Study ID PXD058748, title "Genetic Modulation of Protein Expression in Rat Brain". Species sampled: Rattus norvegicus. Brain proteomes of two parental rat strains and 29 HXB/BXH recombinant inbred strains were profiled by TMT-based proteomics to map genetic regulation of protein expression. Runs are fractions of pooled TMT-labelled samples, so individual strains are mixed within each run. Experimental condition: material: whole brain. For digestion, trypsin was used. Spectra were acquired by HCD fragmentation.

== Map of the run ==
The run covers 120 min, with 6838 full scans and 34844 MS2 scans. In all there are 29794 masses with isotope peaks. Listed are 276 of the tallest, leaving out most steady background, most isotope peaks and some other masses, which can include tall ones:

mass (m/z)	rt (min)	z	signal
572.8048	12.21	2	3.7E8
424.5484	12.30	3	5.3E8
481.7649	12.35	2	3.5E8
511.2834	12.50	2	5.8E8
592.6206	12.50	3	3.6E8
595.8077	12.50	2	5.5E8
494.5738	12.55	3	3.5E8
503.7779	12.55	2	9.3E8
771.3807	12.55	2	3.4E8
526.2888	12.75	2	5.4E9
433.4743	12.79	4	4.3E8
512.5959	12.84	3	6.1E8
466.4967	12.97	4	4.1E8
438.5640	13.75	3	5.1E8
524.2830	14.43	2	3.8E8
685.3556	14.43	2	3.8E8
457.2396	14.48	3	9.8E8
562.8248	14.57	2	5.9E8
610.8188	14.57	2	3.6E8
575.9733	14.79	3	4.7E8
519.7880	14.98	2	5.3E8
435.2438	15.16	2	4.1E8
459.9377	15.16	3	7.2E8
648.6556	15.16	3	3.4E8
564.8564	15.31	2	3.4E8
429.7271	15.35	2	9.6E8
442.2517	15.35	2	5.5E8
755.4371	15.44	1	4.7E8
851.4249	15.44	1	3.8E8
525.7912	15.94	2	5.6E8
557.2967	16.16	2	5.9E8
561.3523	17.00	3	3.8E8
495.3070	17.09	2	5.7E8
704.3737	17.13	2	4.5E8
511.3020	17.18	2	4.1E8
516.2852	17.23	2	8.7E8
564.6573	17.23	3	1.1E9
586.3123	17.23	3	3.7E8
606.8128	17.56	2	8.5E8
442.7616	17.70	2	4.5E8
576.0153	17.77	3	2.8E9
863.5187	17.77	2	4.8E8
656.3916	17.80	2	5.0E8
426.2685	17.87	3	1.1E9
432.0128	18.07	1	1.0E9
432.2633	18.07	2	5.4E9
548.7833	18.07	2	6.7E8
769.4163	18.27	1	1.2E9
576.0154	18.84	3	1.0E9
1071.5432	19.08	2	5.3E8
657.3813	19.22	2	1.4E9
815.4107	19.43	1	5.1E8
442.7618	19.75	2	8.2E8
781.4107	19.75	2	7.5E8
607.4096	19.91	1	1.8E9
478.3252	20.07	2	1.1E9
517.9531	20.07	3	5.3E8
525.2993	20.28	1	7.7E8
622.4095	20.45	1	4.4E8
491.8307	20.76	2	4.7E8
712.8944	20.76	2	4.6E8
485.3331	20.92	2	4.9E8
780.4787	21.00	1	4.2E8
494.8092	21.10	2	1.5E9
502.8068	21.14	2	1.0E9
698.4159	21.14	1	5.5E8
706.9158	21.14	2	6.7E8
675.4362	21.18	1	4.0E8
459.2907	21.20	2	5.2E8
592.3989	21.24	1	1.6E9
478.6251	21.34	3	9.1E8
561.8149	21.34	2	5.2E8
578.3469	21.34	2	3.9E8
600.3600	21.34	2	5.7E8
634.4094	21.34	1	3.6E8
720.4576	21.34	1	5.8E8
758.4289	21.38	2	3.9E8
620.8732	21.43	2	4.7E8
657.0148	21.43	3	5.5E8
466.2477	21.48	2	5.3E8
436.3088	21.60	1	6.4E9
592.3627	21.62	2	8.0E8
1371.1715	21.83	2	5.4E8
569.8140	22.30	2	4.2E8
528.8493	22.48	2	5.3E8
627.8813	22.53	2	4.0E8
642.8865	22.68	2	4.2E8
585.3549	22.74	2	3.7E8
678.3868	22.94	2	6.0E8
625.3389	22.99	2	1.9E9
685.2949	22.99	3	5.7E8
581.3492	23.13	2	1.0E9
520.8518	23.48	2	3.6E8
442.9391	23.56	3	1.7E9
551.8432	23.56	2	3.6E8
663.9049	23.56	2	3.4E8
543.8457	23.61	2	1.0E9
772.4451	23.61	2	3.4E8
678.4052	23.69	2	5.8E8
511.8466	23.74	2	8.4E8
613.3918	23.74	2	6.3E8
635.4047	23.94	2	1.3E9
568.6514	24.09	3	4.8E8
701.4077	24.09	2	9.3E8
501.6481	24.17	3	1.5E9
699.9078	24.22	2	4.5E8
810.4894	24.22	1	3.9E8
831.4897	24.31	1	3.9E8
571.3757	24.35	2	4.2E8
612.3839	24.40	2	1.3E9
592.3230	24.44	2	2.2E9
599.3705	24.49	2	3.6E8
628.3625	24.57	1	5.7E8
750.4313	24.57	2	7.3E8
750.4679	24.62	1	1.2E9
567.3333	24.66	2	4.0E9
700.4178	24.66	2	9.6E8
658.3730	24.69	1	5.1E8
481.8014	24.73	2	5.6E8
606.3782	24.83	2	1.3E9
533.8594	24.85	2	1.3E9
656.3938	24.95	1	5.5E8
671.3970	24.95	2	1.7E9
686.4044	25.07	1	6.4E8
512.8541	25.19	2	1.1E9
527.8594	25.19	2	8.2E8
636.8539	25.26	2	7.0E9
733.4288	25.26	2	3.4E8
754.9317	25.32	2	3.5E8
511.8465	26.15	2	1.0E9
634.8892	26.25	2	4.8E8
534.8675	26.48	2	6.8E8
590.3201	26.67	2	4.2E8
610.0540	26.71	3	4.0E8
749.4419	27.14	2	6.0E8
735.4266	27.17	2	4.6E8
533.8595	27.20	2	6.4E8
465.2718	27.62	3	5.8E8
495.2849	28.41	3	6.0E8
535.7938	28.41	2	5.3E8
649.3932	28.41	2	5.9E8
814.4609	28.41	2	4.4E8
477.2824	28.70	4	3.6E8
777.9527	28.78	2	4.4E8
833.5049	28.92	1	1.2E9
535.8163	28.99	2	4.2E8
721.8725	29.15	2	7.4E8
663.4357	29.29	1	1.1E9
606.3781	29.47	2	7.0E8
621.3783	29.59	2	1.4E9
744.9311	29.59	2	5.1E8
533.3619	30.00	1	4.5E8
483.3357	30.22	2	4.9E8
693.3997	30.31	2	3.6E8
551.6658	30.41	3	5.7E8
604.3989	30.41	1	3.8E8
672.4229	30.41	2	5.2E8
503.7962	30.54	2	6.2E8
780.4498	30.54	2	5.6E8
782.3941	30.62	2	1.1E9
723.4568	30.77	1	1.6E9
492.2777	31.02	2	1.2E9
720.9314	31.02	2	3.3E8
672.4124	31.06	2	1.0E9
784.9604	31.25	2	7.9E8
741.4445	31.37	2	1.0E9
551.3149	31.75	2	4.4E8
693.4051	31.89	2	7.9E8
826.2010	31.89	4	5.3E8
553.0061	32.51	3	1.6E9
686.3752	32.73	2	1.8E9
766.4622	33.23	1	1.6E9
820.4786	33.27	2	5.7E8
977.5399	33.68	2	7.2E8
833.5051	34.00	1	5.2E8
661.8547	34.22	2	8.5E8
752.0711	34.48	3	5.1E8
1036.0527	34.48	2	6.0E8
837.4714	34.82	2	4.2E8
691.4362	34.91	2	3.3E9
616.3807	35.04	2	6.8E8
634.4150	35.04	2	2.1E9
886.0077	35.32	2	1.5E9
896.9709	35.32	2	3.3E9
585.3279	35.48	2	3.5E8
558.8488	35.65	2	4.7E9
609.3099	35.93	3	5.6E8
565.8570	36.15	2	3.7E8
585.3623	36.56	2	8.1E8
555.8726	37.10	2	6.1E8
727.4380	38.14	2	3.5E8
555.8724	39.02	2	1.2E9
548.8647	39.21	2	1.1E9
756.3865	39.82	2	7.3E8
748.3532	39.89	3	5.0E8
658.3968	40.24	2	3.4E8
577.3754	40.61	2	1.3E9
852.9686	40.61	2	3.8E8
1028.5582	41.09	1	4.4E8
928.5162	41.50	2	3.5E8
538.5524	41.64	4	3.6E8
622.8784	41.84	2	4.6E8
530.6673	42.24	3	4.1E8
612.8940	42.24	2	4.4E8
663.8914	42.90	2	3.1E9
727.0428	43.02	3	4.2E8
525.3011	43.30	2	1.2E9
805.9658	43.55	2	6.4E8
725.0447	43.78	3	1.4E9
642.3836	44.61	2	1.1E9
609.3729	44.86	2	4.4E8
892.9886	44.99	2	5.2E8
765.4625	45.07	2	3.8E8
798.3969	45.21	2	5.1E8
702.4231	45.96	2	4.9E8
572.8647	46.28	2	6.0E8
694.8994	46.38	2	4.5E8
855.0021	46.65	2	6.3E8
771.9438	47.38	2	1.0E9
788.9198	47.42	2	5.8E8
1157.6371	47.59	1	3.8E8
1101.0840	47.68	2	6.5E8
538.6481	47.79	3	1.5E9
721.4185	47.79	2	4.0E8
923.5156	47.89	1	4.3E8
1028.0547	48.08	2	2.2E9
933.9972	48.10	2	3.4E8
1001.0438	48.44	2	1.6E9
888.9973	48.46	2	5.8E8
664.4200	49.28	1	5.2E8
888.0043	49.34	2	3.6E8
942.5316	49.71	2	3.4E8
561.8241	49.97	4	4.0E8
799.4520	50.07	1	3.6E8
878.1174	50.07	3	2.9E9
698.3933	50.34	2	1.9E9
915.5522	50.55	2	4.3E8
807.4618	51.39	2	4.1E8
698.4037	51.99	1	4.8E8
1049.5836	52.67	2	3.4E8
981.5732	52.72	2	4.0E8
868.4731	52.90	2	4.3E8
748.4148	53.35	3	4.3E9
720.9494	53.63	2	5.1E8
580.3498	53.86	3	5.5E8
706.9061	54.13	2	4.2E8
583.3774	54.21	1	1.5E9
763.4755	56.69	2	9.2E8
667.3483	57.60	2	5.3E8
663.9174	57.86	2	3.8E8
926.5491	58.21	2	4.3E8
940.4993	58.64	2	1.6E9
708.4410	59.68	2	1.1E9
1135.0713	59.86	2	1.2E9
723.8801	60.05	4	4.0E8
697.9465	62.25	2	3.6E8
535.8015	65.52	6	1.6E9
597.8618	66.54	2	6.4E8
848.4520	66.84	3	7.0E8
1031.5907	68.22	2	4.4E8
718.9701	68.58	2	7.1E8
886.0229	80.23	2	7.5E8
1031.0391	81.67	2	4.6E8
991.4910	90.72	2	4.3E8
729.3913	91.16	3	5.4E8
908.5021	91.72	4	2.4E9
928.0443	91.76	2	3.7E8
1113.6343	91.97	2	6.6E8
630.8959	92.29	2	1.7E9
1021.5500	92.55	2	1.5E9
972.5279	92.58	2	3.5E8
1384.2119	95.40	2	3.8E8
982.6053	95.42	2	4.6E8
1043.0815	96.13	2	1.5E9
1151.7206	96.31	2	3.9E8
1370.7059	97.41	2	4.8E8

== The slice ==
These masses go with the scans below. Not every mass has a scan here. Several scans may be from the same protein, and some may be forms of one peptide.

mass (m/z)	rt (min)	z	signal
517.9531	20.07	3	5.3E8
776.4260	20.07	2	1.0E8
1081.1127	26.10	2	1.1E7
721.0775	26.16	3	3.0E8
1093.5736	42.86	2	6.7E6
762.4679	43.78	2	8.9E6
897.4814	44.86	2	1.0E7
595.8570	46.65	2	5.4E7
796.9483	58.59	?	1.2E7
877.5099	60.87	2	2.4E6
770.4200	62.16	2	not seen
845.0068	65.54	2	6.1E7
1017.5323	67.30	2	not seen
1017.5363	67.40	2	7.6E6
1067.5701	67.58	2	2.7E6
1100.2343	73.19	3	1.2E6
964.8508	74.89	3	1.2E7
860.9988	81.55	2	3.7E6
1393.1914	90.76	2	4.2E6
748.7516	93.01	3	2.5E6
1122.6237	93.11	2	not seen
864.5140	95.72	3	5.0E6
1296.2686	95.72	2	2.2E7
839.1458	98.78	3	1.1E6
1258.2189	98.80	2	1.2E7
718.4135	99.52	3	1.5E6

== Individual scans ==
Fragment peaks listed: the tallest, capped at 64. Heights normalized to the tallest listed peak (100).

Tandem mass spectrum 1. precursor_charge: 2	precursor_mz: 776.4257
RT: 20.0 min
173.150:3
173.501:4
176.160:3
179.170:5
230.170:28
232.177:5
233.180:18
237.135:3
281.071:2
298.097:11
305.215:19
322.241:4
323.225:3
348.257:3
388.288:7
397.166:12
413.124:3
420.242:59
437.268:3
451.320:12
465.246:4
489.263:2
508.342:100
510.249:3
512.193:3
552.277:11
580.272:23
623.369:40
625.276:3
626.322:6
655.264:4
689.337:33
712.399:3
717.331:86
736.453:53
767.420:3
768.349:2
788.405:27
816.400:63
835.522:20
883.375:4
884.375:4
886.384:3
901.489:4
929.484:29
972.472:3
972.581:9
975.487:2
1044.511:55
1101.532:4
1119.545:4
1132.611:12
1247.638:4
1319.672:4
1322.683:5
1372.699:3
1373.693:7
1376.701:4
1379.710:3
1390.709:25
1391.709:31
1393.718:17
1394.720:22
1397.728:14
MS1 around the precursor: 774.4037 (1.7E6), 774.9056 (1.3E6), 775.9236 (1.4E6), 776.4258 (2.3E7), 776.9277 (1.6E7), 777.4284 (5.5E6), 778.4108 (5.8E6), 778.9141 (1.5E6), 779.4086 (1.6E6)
Leading candidate: (+304.21)-DC(+57.02)HVIDGK(+304.21)
Reliability: firm
Source protein: Tubulin polymerization-promoting protein (Tppp, D3ZQL7)
Fragment matches: y(1) (451.320); y(2) (508.342); y(3) (623.369); y(4) (736.453); y(5) (835.522); y(6) (972.581); y(7) (1132.611); b(1) (420.242); b(2) (580.272); b(3) (717.331); b(4) (816.400); b(5) (929.484); b(5)++ (465.246); b(6) (1044.511); b(7) (1101.532); a(2) (552.277); a(3) (689.337); a(4) (788.405); a(5) (901.489); precursor-H2O++ (767.420); internal HV (237.135); internal C(+57.02)H (298.097); internal C(+57.02)HV (397.166); internal C(+57.02)HVI (510.249); tag ion (305.215)

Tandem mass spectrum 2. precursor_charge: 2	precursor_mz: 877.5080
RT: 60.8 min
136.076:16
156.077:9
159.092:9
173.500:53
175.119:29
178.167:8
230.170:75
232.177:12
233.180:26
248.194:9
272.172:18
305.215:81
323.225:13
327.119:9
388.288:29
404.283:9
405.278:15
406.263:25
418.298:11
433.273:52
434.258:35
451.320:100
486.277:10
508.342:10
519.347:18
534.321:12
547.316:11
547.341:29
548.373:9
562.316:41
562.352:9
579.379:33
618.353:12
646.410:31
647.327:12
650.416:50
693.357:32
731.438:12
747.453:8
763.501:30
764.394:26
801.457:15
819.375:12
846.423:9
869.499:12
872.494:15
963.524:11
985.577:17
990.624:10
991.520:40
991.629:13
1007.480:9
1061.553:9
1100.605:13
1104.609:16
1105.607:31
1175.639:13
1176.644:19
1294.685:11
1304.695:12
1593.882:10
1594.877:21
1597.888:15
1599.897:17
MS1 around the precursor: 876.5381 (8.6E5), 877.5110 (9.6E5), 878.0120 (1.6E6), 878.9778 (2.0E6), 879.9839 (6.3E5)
Leading candidate: (+304.21)-QEMANILAQK(+304.21)
Reliability: firm
Source protein: Engulfment and cell motility 1 (Elmo1, D3ZY46)
Fragment matches: y(1) (451.320); y(2) (579.379); y(3) (650.416); y(4) (763.501); y(6) (990.624); b(1) (433.273); b(2) (562.316); b(3) (693.357); b(4) (764.394); b(6) (991.520); b(7) (1104.609); b(8) (1175.639); y(2)-NH3 (562.352); a(1) (405.278); a(2) (534.321); a(6) (963.524); tag ion (305.215); b(8) isotope (1176.644)

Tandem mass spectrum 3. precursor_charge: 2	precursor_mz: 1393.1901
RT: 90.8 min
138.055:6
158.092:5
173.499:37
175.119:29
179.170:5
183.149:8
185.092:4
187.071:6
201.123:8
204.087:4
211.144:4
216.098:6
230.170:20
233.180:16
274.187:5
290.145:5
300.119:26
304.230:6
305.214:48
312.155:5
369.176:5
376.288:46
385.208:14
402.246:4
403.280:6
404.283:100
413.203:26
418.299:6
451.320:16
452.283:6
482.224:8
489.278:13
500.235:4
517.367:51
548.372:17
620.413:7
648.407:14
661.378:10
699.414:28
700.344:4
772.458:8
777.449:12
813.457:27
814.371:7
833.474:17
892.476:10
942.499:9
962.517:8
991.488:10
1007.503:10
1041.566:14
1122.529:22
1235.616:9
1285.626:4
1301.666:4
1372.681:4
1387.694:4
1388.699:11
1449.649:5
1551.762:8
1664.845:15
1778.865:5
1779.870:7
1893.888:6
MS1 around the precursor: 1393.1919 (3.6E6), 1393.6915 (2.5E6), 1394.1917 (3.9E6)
Leading candidate: (+304.21)-VLMEDDDLYSC(+57.02)VVENPISQVR
Reliability: firm
Source protein: Hepatic and glial cell adhesion molecule (Hepacam, A0A8I6B3X3)
Fragment matches: y(1) (175.119); y(2) (274.187); y(3) (402.246); y(4) (489.278); y(6) (699.414); y(7) (813.457); y(8) (942.499); y(9) (1041.566); y(12) (1387.694); y(15) (1778.865); y(16) (1893.888); b(1) (404.283); b(2) (517.367); b(3) (648.407); b(4) (777.449); b(5) (892.476); b(6) (1007.503); b(7) (1122.529); b(8) (1235.616); y(1)-NH3 (158.092); a(1) (376.288); a(3) (620.413); internal PI-CO (183.149); internal IS (201.123); internal PI (211.144); internal SQ (216.098); tag ion (305.214); y(15) isotope (1779.870)

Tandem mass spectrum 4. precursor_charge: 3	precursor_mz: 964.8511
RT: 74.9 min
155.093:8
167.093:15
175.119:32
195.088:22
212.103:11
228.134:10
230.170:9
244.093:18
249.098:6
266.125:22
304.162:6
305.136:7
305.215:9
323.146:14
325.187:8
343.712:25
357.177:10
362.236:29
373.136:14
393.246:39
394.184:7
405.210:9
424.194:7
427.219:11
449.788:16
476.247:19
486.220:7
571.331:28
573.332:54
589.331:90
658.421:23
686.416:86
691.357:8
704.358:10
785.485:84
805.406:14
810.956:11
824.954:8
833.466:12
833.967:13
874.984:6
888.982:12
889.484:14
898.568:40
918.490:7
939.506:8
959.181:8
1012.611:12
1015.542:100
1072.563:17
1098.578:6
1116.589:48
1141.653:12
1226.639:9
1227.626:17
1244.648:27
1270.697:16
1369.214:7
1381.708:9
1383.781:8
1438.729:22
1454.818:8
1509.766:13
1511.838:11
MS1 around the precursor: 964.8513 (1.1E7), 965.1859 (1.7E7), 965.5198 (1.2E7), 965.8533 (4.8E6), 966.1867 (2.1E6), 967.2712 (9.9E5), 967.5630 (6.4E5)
Leading candidate: (+304.21)-GPNIVLNEELAGHQTPITDIATER
Reliability: firm
Source protein: WD repeat domain 54 (Wdr54, D3ZX63)
Fragment matches: y(1) (175.119); y(2) (304.162); y(3) (405.210); y(4) (476.247); y(5) (589.331); y(6) (704.358); y(7) (805.406); y(8) (918.490); y(9) (1015.542); y(10) (1116.589); y(11) (1244.648); y(12) (1381.708); y(12)++ (691.357); y(13) (1438.729); y(14) (1509.766); b(1) (362.236); b(3) (573.332); b(4) (686.416); b(5) (785.485); b(6) (898.568); b(7) (1012.611); b(8) (1141.653); b(9) (1270.697); b(10) (1383.781); b(11) (1454.818); b(12) (1511.838); b(13)++ (824.954); b(14)++ (888.982); b(15)++ (939.506); y(10)-H2O (1098.578); y(11)-H2O (1226.639); y(11)-NH3 (1227.626); a(4) (658.421); precursor-NH3+++ (959.181); internal GH-CO (167.093); internal GH (195.088); internal PN (212.103); internal NI (228.134); internal NE (244.093); internal HQ (266.125); internal GHQ (323.146); internal PNI (325.187); internal LNE (357.177); internal NEE (373.136); internal AGHQ (394.184); internal GHQT (424.194); internal PITD (427.219); internal LNEE (486.220); tag ion (305.215); b(14)++ isotope (889.484)

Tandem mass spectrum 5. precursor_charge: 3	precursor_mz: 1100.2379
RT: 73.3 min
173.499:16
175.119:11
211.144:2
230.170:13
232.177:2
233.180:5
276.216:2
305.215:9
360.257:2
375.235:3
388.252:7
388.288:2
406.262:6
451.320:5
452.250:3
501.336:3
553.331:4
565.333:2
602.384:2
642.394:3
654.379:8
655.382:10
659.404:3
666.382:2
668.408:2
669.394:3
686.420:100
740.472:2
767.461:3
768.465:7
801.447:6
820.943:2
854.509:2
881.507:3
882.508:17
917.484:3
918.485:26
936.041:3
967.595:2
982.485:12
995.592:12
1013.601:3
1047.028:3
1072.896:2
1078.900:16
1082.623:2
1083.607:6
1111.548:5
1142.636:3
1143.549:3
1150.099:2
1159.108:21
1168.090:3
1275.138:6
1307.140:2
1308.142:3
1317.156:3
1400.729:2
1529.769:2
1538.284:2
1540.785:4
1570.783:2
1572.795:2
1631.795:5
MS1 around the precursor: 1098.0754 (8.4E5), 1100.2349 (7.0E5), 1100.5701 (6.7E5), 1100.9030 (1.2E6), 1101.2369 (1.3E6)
Leading candidate: (+304.21)-M(+15.99)LTGSGDPK(+304.21)EEEEEELVDPLTTVR
Reliability: firm
Source protein: Cytochrome b-c1 complex subunit 6, mitochondrial (Uqcrh, Q5M9I5)
Fragment matches: y(1) (175.119); y(3) (375.235); y(6) (686.420); y(7) (801.447); y(9) (1013.601); y(10) (1142.636); y(12) (1400.729); y(13) (1529.769); y(17)++ (1159.108); y(21)++ (1317.156); b(1) (452.250); b(2) (565.333); b(3) (666.382); b(7) (982.485); b(10)++ (820.943); b(15)++ (1143.549); b(18)++ (1307.140); y(6)-H2O (668.408); y(6)-NH3 (669.394); y(8)-H2O (882.508); y(9)-H2O (995.592); y(17)-H2O++ (1150.099); y(21)-H2O++ (1308.142); b(2)-CH4SO (501.336); b(3)-CH4SO (602.384); b(4)-CH4SO (659.404); b(7)-CH4SO (918.485); precursor-CH4SO+++ (1078.900); internal PL (211.144); internal PK(+304.21)EEE (917.484); tag ion (305.215)

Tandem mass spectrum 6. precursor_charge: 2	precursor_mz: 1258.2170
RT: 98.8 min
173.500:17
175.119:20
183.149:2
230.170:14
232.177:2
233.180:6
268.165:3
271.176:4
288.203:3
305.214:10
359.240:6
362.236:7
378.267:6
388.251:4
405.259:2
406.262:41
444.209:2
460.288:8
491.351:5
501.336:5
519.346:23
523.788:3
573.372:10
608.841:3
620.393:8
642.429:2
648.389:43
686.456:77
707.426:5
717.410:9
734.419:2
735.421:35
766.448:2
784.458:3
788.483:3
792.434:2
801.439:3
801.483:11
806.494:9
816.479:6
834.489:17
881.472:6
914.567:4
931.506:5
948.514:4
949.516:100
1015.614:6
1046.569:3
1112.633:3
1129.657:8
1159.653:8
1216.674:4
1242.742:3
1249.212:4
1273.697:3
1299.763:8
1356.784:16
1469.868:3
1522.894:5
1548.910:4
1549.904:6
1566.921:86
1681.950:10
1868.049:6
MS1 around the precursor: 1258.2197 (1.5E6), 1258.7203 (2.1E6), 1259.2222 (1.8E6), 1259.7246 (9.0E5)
Leading candidate: (+304.21)-TLESVDPLGGLNTIDILTAIR
Reliability: firm
Source protein: Dynamin-1-like protein (Dnm1l, O35303)
Fragment matches: y(1) (175.119); y(2) (288.203); y(3) (359.240); y(4) (460.288); y(5) (573.372); y(6) (686.456); y(7) (801.483); y(8) (914.567); y(9) (1015.614); y(10) (1129.657); y(11) (1242.742); y(12) (1299.763); y(13) (1356.784); y(14) (1469.868); y(15) (1566.921); y(16) (1681.950); y(18) (1868.049); b(1) (406.262); b(2) (519.346); b(3) (648.389); b(4) (735.421); b(5) (834.489); b(6) (949.516); b(7) (1046.569); b(8) (1159.653); b(9) (1216.674); b(10) (1273.697); y(2)-NH3 (271.176); y(7)-NH3 (784.458); y(10)-NH3 (1112.633); y(15)-H2O (1548.910); y(15)-NH3 (1549.904); b(2)-H2O (501.336); b(4)-H2O (717.410); b(5)-H2O (816.479); b(6)-H2O (931.506); a(1) (378.267); a(2) (491.351); a(3) (620.393); a(4) (707.426); a(5) (806.494); precursor-H2O++ (1249.212); internal PLG (268.165); internal NTID (444.209); tag ion (305.214)

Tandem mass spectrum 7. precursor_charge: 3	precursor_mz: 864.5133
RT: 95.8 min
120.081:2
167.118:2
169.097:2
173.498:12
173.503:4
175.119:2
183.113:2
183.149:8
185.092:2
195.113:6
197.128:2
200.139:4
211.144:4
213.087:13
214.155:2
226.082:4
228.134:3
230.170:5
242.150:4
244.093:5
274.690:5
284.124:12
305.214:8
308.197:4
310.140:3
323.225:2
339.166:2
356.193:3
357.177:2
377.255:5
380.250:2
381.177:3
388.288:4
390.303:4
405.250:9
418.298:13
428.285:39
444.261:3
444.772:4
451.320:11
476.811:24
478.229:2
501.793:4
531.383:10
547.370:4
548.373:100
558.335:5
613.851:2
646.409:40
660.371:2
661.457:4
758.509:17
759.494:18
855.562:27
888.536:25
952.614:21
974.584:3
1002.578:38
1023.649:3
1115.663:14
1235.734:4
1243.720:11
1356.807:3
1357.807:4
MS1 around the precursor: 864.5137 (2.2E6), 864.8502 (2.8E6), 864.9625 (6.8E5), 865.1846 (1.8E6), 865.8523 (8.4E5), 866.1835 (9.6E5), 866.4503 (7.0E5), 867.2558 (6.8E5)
Leading candidate: (+304.21)-LLDLENIQIPDAPPPIPK(+304.21)
Reliability: firm
Source protein: Engulfment and cell motility 1 (Elmo1, D3ZY46)
Fragment matches: y(1) (451.320); y(2) (548.373); y(2)++ (274.690); y(3) (661.457); y(4) (758.509); y(5) (855.562); y(5)++ (428.285); y(6) (952.614); y(6)++ (476.811); y(7) (1023.649); y(9) (1235.734); b(1) (418.298); b(2) (531.383); b(3) (646.409); b(4) (759.494); b(5) (888.536); b(6) (1002.578); b(7) (1115.663); b(8) (1243.720); b(9) (1356.807); a(1) (390.303); a(6) (974.584); internal PP-CO (167.118); internal AP (169.097); internal IP-CO (183.149); internal PD-CO (185.092); internal PP (195.113); internal NI-CO (200.139); internal IP (211.144); internal PD (213.087); internal IQ-CO (214.155); internal EN-H2O (226.082); internal NI (228.134); internal IQ (242.150); internal EN (244.093); internal PDA (284.124); internal PPI (308.197); internal LEN-H2O (339.166); internal NIQ (356.193); internal LEN (357.177); internal PDAP (381.177); internal PPPI (405.250); internal PDAPP (478.229); tag ion (305.214); b(9) isotope (1357.807)

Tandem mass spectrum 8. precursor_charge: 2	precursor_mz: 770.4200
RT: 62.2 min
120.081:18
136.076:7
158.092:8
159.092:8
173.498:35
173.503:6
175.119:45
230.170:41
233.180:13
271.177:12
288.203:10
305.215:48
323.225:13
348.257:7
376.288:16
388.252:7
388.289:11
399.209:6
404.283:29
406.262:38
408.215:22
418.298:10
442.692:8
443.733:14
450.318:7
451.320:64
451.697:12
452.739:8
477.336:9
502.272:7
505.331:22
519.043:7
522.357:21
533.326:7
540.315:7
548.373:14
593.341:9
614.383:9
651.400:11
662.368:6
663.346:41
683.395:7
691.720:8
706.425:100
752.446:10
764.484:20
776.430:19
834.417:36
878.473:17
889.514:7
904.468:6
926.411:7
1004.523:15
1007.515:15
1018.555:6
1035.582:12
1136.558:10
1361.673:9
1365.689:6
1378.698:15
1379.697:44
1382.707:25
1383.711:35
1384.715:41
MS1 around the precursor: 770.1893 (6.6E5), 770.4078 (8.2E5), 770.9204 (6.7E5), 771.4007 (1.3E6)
Leading candidate: (+304.21)-VEEGDLGFTLR
Reliability: firm
Source protein: Rhophilin-2 (Rhpn2, D4A8N7)
Fragment matches: y(1) (175.119); y(2) (288.203); y(5) (593.341); y(6) (706.425); y(8) (878.473); y(9) (1007.515); y(10) (1136.558); b(1) (404.283); b(2) (533.326); b(3) (662.368); b(5) (834.417); b(7) (1004.523); y(1)-NH3 (158.092); y(2)-NH3 (271.177); a(1) (376.288); a(2) (505.331); immonium F (120.081); tag ion (305.215)

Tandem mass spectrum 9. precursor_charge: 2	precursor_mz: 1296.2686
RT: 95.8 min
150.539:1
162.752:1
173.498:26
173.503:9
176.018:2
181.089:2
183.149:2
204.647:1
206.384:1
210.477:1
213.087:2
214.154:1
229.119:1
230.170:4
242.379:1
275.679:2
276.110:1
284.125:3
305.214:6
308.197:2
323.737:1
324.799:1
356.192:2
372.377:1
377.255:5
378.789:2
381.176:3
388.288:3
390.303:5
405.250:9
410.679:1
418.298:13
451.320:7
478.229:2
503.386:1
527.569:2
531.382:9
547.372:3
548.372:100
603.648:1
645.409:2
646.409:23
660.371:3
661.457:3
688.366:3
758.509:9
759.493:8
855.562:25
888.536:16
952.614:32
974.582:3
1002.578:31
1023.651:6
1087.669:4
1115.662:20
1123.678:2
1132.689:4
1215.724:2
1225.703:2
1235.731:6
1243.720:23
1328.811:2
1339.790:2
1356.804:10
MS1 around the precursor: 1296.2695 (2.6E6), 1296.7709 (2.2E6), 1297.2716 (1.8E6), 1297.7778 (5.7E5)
Same neutral mass as scan 7, in a different charge state and at about the same time. The peaks in common include scan 7's y(1), y(2), y(3), y(4), y(5), y(6), y(7) and y(9).
Leading candidate: (+304.21)-LLDLENIQIPDAPPPIPK(+304.21)
Reliability: firm
Source protein: Engulfment and cell motility 1 (Elmo1, D3ZY46)
Fragment matches: y(1) (451.320); y(2) (548.372); y(3) (661.457); y(4) (758.509); y(5) (855.562); y(6) (952.614); y(7) (1023.651); y(9) (1235.731); b(1) (418.298); b(2) (531.382); b(3) (646.409); b(4) (759.493); b(5) (888.536); b(6) (1002.578); b(7) (1115.662); b(8) (1243.720); b(9) (1356.804); b(8)-H2O (1225.703); b(9)-NH3 (1339.790); a(1) (390.303); a(2) (503.386); a(6) (974.582); a(7) (1087.669); a(8) (1215.724); a(9) (1328.811); internal PD (213.087); internal LD (229.119); internal PDA (284.125); internal PPI (308.197); internal NIQ (356.192); internal PDAP (381.176); internal PPPI (405.250); internal PDAPP (478.229); tag ion (305.214)

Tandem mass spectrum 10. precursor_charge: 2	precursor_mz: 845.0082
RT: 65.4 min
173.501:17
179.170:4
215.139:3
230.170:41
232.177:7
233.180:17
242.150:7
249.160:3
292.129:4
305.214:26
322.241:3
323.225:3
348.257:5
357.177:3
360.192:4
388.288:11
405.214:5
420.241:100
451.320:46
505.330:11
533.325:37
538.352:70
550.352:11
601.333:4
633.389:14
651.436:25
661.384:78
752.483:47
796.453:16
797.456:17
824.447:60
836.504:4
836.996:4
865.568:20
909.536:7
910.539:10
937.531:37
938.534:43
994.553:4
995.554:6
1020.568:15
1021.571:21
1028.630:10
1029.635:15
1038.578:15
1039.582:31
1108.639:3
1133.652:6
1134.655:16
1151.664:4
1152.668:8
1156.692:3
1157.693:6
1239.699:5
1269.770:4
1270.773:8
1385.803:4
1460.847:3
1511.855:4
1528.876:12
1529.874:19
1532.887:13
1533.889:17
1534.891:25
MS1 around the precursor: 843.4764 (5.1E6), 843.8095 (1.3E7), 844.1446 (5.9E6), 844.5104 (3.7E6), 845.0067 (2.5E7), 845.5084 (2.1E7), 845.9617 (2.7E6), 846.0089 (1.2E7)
Leading candidate: (+304.21)-DLQYITISK(+304.21)
Reliability: firm
Source protein: Afadin (Afdn, O35889)
Fragment matches: y(1) (451.320); y(2) (538.352); y(3) (651.436); y(4) (752.483); y(5) (865.568); y(6) (1028.630); y(7) (1156.692); y(8) (1269.770); b(1) (420.241); b(2) (533.325); b(3) (661.384); b(4) (824.447); b(5) (937.531); b(6) (1038.578); b(7) (1151.664); b(6)-H2O (1020.568); b(7)-H2O (1133.652); a(2) (505.330); a(3) (633.389); a(4) (796.453); a(5) (909.536); internal IT (215.139); internal LQ (242.150); internal QY (292.129); internal LQY (405.214); tag ion (305.214); b(5) isotope (938.534)

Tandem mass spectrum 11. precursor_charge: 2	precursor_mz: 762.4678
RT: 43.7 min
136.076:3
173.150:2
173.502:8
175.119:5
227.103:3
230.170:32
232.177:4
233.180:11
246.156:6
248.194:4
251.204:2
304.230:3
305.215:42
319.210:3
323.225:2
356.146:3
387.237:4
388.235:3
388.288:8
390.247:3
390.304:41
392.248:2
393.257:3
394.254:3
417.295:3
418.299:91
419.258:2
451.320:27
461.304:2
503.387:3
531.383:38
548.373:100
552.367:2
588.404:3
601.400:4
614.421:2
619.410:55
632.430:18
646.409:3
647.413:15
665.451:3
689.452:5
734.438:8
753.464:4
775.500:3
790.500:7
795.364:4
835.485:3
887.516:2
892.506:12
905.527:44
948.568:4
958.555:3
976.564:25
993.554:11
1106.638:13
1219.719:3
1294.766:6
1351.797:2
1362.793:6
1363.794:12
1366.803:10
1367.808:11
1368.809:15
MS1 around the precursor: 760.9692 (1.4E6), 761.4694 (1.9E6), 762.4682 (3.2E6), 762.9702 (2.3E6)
Leading candidate: (+304.21)-ILTGTDAPK(+304.21)
Reliability: firm
Source protein: SWI/SNF-related matrix-associated actin-dependent regulator of chromatin subfamily A member 4 (Smarca4, Q8K1P7)
Fragment matches: y(1) (451.320); y(2) (548.373); y(3) (619.410); y(4) (734.438); y(5) (835.485); y(6) (892.506); y(7) (993.554); y(8) (1106.638); b(1) (418.299); b(2) (531.383); b(3) (632.430); b(4) (689.452); b(5) (790.500); b(6) (905.527); b(7) (976.564); y(3)-H2O (601.400); b(3)-H2O (614.421); b(6)-H2O (887.516); b(7)-H2O (958.555); a(1) (390.304); a(2) (503.387); a(7) (948.568); precursor-H2O++ (753.464); tag ion (305.215)

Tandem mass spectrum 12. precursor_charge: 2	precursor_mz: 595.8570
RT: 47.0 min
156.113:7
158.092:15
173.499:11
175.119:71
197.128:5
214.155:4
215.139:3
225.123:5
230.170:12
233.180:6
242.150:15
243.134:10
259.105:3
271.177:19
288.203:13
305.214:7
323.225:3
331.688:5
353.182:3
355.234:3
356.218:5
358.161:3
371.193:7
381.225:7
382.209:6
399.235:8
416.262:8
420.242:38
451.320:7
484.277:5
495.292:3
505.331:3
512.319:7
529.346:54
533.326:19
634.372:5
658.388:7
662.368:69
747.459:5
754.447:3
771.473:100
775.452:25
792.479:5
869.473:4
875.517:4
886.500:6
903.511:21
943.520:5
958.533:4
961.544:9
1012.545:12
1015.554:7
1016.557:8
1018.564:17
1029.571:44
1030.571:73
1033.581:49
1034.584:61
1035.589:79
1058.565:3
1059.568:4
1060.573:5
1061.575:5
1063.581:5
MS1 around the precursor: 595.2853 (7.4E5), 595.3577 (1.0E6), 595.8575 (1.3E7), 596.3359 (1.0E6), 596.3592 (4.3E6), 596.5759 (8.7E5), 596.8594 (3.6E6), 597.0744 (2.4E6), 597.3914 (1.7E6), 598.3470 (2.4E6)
Leading candidate: (+304.21)-DIELQIR
Reliability: good
Source protein: Dynamin-1-like protein (Dnm1l, O35303)
Fragment matches: y(1) (175.119); y(2) (288.203); y(3) (416.262); y(4) (529.346); y(5) (658.388); y(6) (771.473); b(1) (420.242); b(2) (533.326); b(3) (662.368); b(4) (775.452); b(5) (903.511); y(1)-NH3 (158.092); y(2)-NH3 (271.177); y(3)-NH3 (399.235); y(4)-NH3 (512.319); y(6)-NH3 (754.447); a(2) (505.331); a(3) (634.372); a(4) (747.459); a(5) (875.517); internal LQ-CO (214.155); internal IE-CO (215.139); internal IE-H2O (225.123); internal LQ (242.150); internal IE (243.134); internal ELQ-H2O (353.182); internal LQI (355.234); internal IEL (356.218); internal ELQ (371.193); internal IELQ (484.277); tag ion (305.214)

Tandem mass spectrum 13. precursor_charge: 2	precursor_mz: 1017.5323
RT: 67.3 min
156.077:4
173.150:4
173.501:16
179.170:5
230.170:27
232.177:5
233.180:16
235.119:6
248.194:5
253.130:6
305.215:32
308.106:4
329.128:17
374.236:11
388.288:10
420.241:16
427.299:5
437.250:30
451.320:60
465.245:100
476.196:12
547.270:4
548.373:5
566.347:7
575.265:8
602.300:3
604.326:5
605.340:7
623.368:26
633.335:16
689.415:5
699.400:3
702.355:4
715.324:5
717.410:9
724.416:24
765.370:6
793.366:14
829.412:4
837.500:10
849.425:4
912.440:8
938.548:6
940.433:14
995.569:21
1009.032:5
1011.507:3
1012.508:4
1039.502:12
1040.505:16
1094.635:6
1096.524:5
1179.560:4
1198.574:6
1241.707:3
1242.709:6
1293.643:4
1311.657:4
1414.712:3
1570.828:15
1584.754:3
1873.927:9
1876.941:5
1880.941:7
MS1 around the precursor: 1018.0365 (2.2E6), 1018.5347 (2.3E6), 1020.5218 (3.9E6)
Leading candidate: (+304.21)-C(+57.02)PAC(+57.02)FVGTITGDK(+304.21)
Reliability: firm
Source protein: Phosphoribosylformylglycinamidine synthase (Pfas, D4AB17)
Fragment matches: y(1) (451.320); y(2) (566.347); y(3) (623.368); y(4) (724.416); y(5) (837.500); y(6) (938.548); y(7) (995.569); y(8) (1094.635); y(9) (1241.707); b(1) (465.245); b(3) (633.335); b(4) (793.366); b(5) (940.433); b(6) (1039.502); b(7) (1096.524); b(8)-H2O (1179.560); a(1) (437.250); a(3) (605.340); a(4) (765.370); a(5) (912.440); a(6) (1011.507); internal C(+57.02)F (308.106); internal PAC(+57.02) (329.128); internal PAC(+57.02)F (476.196); internal PAC(+57.02)FV (575.265); tag ion (305.215)

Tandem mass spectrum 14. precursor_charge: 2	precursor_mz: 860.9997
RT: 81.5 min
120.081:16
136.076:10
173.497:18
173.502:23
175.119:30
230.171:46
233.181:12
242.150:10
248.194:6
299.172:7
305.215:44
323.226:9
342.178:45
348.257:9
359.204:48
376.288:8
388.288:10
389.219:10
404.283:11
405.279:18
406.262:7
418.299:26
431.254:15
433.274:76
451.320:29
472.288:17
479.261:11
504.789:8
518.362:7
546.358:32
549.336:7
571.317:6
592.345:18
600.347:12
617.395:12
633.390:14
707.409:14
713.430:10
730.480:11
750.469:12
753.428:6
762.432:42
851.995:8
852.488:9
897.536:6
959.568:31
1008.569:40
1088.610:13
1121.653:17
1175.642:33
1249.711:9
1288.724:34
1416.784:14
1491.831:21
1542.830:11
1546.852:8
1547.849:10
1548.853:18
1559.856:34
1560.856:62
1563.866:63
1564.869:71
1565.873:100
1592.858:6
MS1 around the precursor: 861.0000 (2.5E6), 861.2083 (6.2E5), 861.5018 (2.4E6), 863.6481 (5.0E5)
Leading candidate: (+304.21)-QLSEVFIQLPSR
Reliability: firm
Source protein: SWI/SNF-related matrix-associated actin-dependent regulator of chromatin subfamily A member 4 (Smarca4, Q8K1P7)
Fragment matches: y(1) (175.119); y(3) (359.204); y(4) (472.288); y(5) (600.347); y(6) (713.430); y(8) (959.568); y(9) (1088.610); y(10) (1175.642); y(11) (1288.724); b(1) (433.274); b(2) (546.358); b(3) (633.390); b(4) (762.432); b(6) (1008.569); b(7) (1121.653); b(8) (1249.711); y(3)-NH3 (342.178); a(1) (405.279); a(2) (518.362); precursor-H2O++ (851.995); precursor-NH3++ (852.488); internal IQ (242.150); internal FIQ (389.219); immonium F (120.081); tag ion (305.215)

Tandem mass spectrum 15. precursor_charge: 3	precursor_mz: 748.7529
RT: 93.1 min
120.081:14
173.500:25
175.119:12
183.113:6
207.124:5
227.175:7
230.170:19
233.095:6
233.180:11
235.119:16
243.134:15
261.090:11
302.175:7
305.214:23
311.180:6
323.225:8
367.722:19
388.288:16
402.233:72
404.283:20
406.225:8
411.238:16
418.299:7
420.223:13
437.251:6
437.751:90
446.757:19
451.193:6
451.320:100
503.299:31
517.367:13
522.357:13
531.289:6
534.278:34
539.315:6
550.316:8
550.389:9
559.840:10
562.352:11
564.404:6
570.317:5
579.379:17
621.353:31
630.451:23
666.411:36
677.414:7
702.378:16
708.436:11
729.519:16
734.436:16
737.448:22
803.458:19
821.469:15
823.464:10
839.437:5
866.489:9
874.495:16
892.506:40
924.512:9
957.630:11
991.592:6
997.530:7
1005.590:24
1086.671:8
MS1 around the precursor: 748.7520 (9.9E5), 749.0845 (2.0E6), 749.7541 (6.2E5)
Leading candidate: (+304.21)-GTSALSALLEMEASQK(+304.21)
Reliability: firm
Source protein: GATOR1 complex protein DEPDC5 (Depdc5, A0A8I5YBC5)
Fragment matches: y(1) (451.320); y(2) (579.379); y(3) (666.411); y(4) (737.448); y(5) (866.489); y(6) (997.530); b(3) (550.316); b(4) (621.353); b(5) (734.436); b(6) (821.469); b(7) (892.506); b(8) (1005.590); y(2)-NH3 (562.352); b(6)-H2O (803.458); b(7)-H2O (874.495); tag ion (305.214)

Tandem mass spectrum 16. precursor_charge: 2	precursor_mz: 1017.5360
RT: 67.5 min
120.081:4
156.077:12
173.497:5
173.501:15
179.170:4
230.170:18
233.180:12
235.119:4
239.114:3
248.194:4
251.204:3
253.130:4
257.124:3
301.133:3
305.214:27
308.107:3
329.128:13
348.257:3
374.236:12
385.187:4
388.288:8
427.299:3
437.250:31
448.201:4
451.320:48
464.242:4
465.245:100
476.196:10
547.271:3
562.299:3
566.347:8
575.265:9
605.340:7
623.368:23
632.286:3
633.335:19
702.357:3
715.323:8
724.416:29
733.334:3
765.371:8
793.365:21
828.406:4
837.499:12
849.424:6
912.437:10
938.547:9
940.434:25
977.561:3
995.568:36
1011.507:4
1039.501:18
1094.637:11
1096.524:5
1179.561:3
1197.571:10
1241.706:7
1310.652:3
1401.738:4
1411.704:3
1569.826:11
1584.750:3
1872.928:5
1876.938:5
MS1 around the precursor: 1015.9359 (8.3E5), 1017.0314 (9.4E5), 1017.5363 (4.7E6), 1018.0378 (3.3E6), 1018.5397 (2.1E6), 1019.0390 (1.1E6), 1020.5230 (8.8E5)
Same precursor as scan 13 and at about the same time. Shared peaks include scan 13's y(2), y(3), y(4), y(5), y(6), y(7), y(8) and y(9).
Leading candidate: (+304.21)-C(+57.02)PAC(+57.02)FVGTITGDK(+304.21)
Reliability: firm
Source protein: Phosphoribosylformylglycinamidine synthase (Pfas, D4AB17)
Fragment matches: y(1) (451.320); y(2) (566.347); y(3) (623.368); y(4) (724.416); y(5) (837.499); y(6) (938.547); y(7) (995.568); y(8) (1094.637); y(9) (1241.706); y(10) (1401.738); y(12) (1569.826); b(1) (465.245); b(2) (562.299); b(3) (633.335); b(4) (793.365); b(5) (940.434); b(6) (1039.501); b(7) (1096.524); b(8) (1197.571); b(9) (1310.652); b(10) (1411.704); y(7)-H2O (977.561); b(8)-H2O (1179.561); a(1) (437.250); a(3) (605.340); a(4) (765.371); a(5) (912.437); a(6) (1011.507); internal C(+57.02)F (308.107); internal PAC(+57.02) (329.128); internal PAC(+57.02)F (476.196); internal PAC(+57.02)FV (575.265); internal PAC(+57.02)FVG (632.286); immonium F (120.081); tag ion (305.214)

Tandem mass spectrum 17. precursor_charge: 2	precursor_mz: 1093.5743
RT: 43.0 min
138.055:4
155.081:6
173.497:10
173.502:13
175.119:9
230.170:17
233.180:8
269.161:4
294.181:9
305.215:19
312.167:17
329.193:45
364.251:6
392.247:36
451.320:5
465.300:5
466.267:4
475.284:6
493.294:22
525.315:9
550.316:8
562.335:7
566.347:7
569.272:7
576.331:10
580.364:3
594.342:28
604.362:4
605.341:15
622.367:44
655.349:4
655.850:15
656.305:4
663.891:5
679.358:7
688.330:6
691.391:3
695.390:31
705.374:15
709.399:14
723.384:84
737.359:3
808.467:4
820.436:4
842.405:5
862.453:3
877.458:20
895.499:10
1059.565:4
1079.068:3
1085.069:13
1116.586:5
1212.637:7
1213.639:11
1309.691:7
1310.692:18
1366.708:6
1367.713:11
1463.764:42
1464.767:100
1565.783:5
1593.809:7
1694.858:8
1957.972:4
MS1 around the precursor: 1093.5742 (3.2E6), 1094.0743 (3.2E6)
Leading candidate: (+304.21)-STTEPGPPGYSVSPPVPGR
Reliability: firm
Source protein: Hepatic and glial cell adhesion molecule (Hepacam, A0A8I6B3X3)
Fragment matches: y(1) (175.119); y(3) (329.193); y(5) (525.315); y(6) (622.367); y(7) (709.399); y(8) (808.467); y(9) (895.499); y(12) (1212.637); y(13) (1309.691); y(13)++ (655.349); y(14) (1366.708); y(15) (1463.764); b(1) (392.247); b(2) (493.294); b(3) (594.342); b(4) (723.384); b(5) (820.436); b(6) (877.458); y(3)-NH3 (312.167); y(6)-NH3 (605.341); y(7)-H2O (691.391); b(2)-H2O (475.284); b(3)-H2O (576.331); b(4)-H2O (705.374); a(1) (364.251); a(2) (465.300); a(3) (566.347); a(4) (695.390); precursor-NH3++ (1085.069); internal PG (155.081); internal PPV (294.181); internal PGPPGY (569.272); tag ion (305.215)

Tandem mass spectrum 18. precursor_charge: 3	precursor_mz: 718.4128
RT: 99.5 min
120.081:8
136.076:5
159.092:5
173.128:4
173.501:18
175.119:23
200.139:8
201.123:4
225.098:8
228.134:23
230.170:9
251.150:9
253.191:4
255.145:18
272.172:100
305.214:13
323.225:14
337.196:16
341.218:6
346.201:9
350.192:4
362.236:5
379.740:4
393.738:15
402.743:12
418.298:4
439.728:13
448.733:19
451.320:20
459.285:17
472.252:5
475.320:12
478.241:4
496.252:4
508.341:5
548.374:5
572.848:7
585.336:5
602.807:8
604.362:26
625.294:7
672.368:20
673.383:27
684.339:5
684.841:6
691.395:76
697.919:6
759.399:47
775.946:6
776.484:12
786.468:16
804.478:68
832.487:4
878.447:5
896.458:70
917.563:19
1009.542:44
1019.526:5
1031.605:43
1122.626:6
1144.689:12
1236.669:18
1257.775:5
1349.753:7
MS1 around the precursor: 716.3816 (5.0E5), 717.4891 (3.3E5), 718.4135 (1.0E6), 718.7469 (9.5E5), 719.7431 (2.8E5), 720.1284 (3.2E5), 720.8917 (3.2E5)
Leading candidate: (+304.21)-GLESIINIIHSSLAEPR
Reliability: firm
Source protein: Fatty acid synthase (Fasn, P12785)
Fragment matches: y(1) (175.119); y(2) (272.172); y(4) (472.252); y(5) (585.336); y(6) (672.368); y(7) (759.399); y(8) (896.458); y(8)++ (448.733); y(9) (1009.542); y(10) (1122.626); y(11) (1236.669); y(12) (1349.753); b(1) (362.236); b(2) (475.320); b(3) (604.362); b(4) (691.395); b(5) (804.478); b(6) (917.563); b(7) (1031.605); b(8) (1144.689); b(9) (1257.775); b(10)++ (697.919); y(2)-NH3 (255.145); y(8)-H2O (878.447); y(8)-H2O++ (439.728); b(4)-H2O (673.383); b(5)-H2O (786.468); b(12)-H2O++ (775.946); b(13)-H2O++ (832.487); a(5) (776.484); internal SI-CO (173.128); internal IN-CO (200.139); internal SI (201.123); internal HS (225.098); internal IN (228.134); internal IH (251.150); internal IIN (341.218); tag ion (305.214)

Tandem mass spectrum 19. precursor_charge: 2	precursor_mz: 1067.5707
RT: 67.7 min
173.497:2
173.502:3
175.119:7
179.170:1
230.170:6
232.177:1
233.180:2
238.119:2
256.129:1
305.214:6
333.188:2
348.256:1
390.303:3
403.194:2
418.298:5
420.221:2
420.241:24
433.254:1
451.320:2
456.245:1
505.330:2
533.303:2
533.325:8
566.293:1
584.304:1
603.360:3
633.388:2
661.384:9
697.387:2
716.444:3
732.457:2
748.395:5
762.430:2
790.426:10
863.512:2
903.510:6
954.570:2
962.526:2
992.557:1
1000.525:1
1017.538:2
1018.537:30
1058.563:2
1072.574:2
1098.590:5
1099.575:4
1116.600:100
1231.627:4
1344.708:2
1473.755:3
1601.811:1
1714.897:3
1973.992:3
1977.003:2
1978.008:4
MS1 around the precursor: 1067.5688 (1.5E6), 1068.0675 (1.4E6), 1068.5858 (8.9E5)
Leading candidate: (+304.21)-DLQELDPGTISQISSAR
Reliability: firm
Source protein: Microtubule-actin crosslinking factor 1 (Macf1, M9MMM9)
Fragment matches: y(1) (175.119); y(3) (333.188); y(4) (420.221); y(5) (533.303); y(7) (748.395); y(9) (962.526); y(11) (1116.600); y(12) (1231.627); y(13) (1344.708); b(1) (420.241); b(2) (533.325); b(3) (661.384); b(4) (790.426); b(5) (903.510); b(6) (1018.537); y(4)-NH3 (403.194); y(11)-H2O (1098.590); y(11)-NH3 (1099.575); b(6)-H2O (1000.525); a(2) (505.330); a(3) (633.388); a(4) (762.430); precursor-H2O++ (1058.563); internal PGT-H2O (238.119); internal PGT (256.129); internal PGTIS (456.245); internal PGTISQ (584.304); tag ion (305.214)

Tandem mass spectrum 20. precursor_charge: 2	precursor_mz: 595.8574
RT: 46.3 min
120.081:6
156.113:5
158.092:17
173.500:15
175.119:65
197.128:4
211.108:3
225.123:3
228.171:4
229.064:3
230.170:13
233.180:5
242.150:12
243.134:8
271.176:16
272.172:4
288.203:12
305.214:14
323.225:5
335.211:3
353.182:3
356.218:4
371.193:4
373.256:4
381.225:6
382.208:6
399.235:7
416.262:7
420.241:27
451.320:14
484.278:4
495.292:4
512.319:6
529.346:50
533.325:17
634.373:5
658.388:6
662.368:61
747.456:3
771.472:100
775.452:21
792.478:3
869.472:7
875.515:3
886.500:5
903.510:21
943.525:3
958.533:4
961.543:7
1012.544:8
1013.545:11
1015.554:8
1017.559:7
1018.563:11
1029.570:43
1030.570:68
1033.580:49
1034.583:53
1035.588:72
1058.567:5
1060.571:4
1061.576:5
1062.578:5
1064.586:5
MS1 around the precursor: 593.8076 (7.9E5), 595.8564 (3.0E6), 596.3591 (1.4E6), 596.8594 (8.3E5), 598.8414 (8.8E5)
The same precursor as scan 12. The peaks in common include scan 12's b(4), b(5), y(1), y(2), y(3), y(4), y(5) and y(6).
Leading candidate: (+304.21)-DIELQIR
Reliability: good
Source protein: Dynamin-1-like protein (Dnm1l, O35303)
Fragment matches: y(1) (175.119); y(2) (288.203); y(3) (416.262); y(4) (529.346); y(5) (658.388); y(6) (771.472); b(1) (420.241); b(2) (533.325); b(3) (662.368); b(4) (775.452); b(5) (903.510); y(1)-NH3 (158.092); y(2)-NH3 (271.176); y(3)-NH3 (399.235); y(4)-NH3 (512.319); a(3) (634.373); a(4) (747.456); a(5) (875.515); internal IE-H2O (225.123); internal LQ (242.150); internal IE (243.134); internal ELQ-H2O (353.182); internal IEL (356.218); internal ELQ (371.193); internal IELQ (484.278); tag ion (305.214)

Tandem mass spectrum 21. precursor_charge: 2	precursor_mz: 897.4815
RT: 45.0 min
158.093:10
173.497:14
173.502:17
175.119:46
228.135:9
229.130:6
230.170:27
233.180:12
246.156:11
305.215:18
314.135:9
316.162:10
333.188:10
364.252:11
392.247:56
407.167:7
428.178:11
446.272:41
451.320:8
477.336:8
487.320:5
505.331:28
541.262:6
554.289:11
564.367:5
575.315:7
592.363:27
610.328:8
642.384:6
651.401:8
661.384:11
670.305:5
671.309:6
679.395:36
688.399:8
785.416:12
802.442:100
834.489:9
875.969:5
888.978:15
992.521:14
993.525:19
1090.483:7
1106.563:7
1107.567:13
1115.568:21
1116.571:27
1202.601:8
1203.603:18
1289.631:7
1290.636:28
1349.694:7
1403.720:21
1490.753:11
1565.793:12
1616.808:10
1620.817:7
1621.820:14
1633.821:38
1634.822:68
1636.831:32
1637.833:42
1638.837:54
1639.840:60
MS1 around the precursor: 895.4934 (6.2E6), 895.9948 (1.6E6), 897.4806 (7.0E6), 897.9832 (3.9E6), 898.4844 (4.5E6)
Leading candidate: (+304.21)-SLSSPTDNLELSAR
Reliability: firm
Source protein: ARF GTPase-activating protein GIT1 (Git1, Q9Z272)
Fragment matches: y(1) (175.119); y(2) (246.156); y(3) (333.188); y(4) (446.272); y(5) (575.315); y(6) (688.399); y(7) (802.442); y(10) (1115.568); y(11) (1202.601); y(12) (1289.631); b(1) (392.247); b(2) (505.331); b(3) (592.363); b(4) (679.395); b(7) (992.521); b(8) (1106.563); y(1)-NH3 (158.093); y(2)-NH3 (229.130); y(3)-NH3 (316.162); y(7)-NH3 (785.416); b(2)-H2O (487.320); b(4)-H2O (661.384); a(1) (364.252); a(2) (477.336); a(3) (564.367); a(4) (651.401); internal NL (228.135); internal PTD (314.135); internal PTDN (428.178); internal PTDNL (541.262); internal PTDNLE (670.305); tag ion (305.215); y(10) isotope (1116.571)

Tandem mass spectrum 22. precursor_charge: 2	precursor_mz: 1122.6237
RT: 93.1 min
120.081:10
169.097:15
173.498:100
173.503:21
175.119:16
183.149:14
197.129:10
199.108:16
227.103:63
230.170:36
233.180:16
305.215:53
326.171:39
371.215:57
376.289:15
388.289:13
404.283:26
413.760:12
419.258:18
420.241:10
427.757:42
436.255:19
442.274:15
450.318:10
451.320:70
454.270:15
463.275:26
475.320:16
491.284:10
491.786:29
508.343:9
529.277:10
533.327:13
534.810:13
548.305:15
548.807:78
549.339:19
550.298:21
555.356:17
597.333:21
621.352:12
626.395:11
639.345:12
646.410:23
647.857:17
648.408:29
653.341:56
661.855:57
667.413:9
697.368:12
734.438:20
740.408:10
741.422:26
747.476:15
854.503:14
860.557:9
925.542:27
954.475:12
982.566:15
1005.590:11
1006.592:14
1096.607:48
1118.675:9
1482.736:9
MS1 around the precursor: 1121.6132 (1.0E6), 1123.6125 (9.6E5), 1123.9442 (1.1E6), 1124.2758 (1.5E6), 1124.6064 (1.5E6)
Same neutral mass as scan 15, in a different charge state and at about the same time. The peaks in common include scan 15's b(4), b(5), b(8) and y(1).
Leading candidate: (+304.21)-GTSALSALLEMEASQK(+304.21)
Reliability: good
Source protein: GATOR1 complex protein DEPDC5 (Depdc5, A0A8I5YBC5)
Fragment matches: y(1) (451.320); b(4) (621.352); b(5) (734.438); b(8) (1005.590); b(9) (1118.675); tag ion (305.215)

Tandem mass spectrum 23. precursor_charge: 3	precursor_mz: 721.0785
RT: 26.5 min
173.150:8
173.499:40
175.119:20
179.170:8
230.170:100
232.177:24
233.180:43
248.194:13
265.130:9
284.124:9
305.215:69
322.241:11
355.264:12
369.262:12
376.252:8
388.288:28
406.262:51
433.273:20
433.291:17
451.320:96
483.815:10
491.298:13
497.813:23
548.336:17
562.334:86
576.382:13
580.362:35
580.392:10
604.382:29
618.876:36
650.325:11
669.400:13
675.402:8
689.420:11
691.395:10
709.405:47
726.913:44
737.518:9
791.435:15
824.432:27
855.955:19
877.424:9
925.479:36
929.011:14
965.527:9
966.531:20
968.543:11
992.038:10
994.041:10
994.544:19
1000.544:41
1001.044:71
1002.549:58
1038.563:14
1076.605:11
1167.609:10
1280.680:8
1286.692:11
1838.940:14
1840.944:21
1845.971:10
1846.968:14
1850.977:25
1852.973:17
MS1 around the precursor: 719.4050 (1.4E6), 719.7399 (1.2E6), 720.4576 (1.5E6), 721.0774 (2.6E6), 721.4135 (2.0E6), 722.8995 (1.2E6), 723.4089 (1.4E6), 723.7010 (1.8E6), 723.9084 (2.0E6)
Leading candidate: (+304.21)-K(+304.21)QEELTDEEK(+304.21)
Reliability: firm
Source protein: Rabphilin-3A (Rph3a, P47709)
Fragment matches: y(1) (451.320); y(2) (580.362); y(3) (709.405); y(4) (824.432); y(5) (925.479); y(6) (1038.563); y(7) (1167.609); b(1) (737.518); b(1)++ (369.262); b(2)++ (433.291); b(3)++ (497.813); b(4)++ (562.334); b(5)++ (618.876); b(6)++ (669.400); b(7)++ (726.913); b(8)++ (791.435); b(9)++ (855.955); y(3)-H2O (691.395); tag ion (305.215)

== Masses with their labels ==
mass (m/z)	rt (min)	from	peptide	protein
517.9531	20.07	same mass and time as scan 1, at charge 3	(+304.21)-DC(+57.02)HVIDGK(+304.21)	Tppp
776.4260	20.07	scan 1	(+304.21)-DC(+57.02)HVIDGK(+304.21)	Tppp
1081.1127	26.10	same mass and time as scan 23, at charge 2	(+304.21)-K(+304.21)QEELTDEEK(+304.21)	Rph3a
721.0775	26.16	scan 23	(+304.21)-K(+304.21)QEELTDEEK(+304.21)	Rph3a
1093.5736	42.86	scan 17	(+304.21)-STTEPGPPGYSVSPPVPGR	Hepacam
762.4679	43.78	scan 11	(+304.21)-ILTGTDAPK(+304.21)	Smarca4
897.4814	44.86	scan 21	(+304.21)-SLSSPTDNLELSAR	Git1
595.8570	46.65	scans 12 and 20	(+304.21)-DIELQIR	Dnm1l
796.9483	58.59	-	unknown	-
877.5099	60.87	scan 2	(+304.21)-QEMANILAQK(+304.21)	Elmo1
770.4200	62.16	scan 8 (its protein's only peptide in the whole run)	(+304.21)-VEEGDLGFTLR	Rhpn2 (rests on one peptide)
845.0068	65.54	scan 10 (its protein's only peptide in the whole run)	(+304.21)-DLQYITISK(+304.21)	Afdn (rests on one peptide)
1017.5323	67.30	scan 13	(+304.21)-C(+57.02)PAC(+57.02)FVGTITGDK(+304.21)	Pfas
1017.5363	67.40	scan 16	(+304.21)-C(+57.02)PAC(+57.02)FVGTITGDK(+304.21)	Pfas
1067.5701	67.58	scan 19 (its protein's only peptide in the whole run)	(+304.21)-DLQELDPGTISQISSAR	Macf1 (rests on one peptide)
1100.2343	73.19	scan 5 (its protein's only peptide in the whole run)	(+304.21)-M(+15.99)LTGSGDPK(+304.21)EEEEEELVDPLTTVR	Uqcrh (rests on one peptide)
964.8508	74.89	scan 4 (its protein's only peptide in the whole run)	(+304.21)-GPNIVLNEELAGHQTPITDIATER	Wdr54 (rests on one peptide)
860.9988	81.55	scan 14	(+304.21)-QLSEVFIQLPSR	Smarca4
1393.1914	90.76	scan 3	(+304.21)-VLMEDDDLYSC(+57.02)VVENPISQVR	Hepacam
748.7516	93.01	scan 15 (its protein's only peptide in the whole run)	(+304.21)-GTSALSALLEMEASQK(+304.21)	Depdc5 (rests on one peptide)
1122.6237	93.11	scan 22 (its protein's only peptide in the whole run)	(+304.21)-GTSALSALLEMEASQK(+304.21)	Depdc5 (rests on one peptide)
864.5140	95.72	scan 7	(+304.21)-LLDLENIQIPDAPPPIPK(+304.21)	Elmo1
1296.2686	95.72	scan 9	(+304.21)-LLDLENIQIPDAPPPIPK(+304.21)	Elmo1
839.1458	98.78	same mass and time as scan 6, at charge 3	(+304.21)-TLESVDPLGGLNTIDILTAIR	Dnm1l
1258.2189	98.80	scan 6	(+304.21)-TLESVDPLGGLNTIDILTAIR	Dnm1l
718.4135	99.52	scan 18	(+304.21)-GLESIINIIHSSLAEPR	Fasn

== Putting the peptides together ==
- Scans 2, 7 and 9: 2 peptides of Engulfment and cell motility 1 (Elmo1, D3ZY46). These scans cover residues 274-283 and 712-729 of its 741 residues.
- Scans 3 and 17: 2 peptides of Hepatic and glial cell adhesion molecule (Hepacam, A0A8I6B3X3). These scans cover residues 207-227 and 333-351 of its 418 residues.
- Scans 6, 12 and 20: 2 peptides of Dynamin-1-like protein (Dnm1l, O35303). These scans cover residues 174-180 and 390-410 of its 755 residues.
- Scans 11 and 14: 2 peptides of SWI/SNF-related matrix-associated actin-dependent regulator of chromatin subfamily A member 4 (Smarca4, Q8K1P7). These scans cover residues 627-635 and 1446-1457 of its 1613 residues.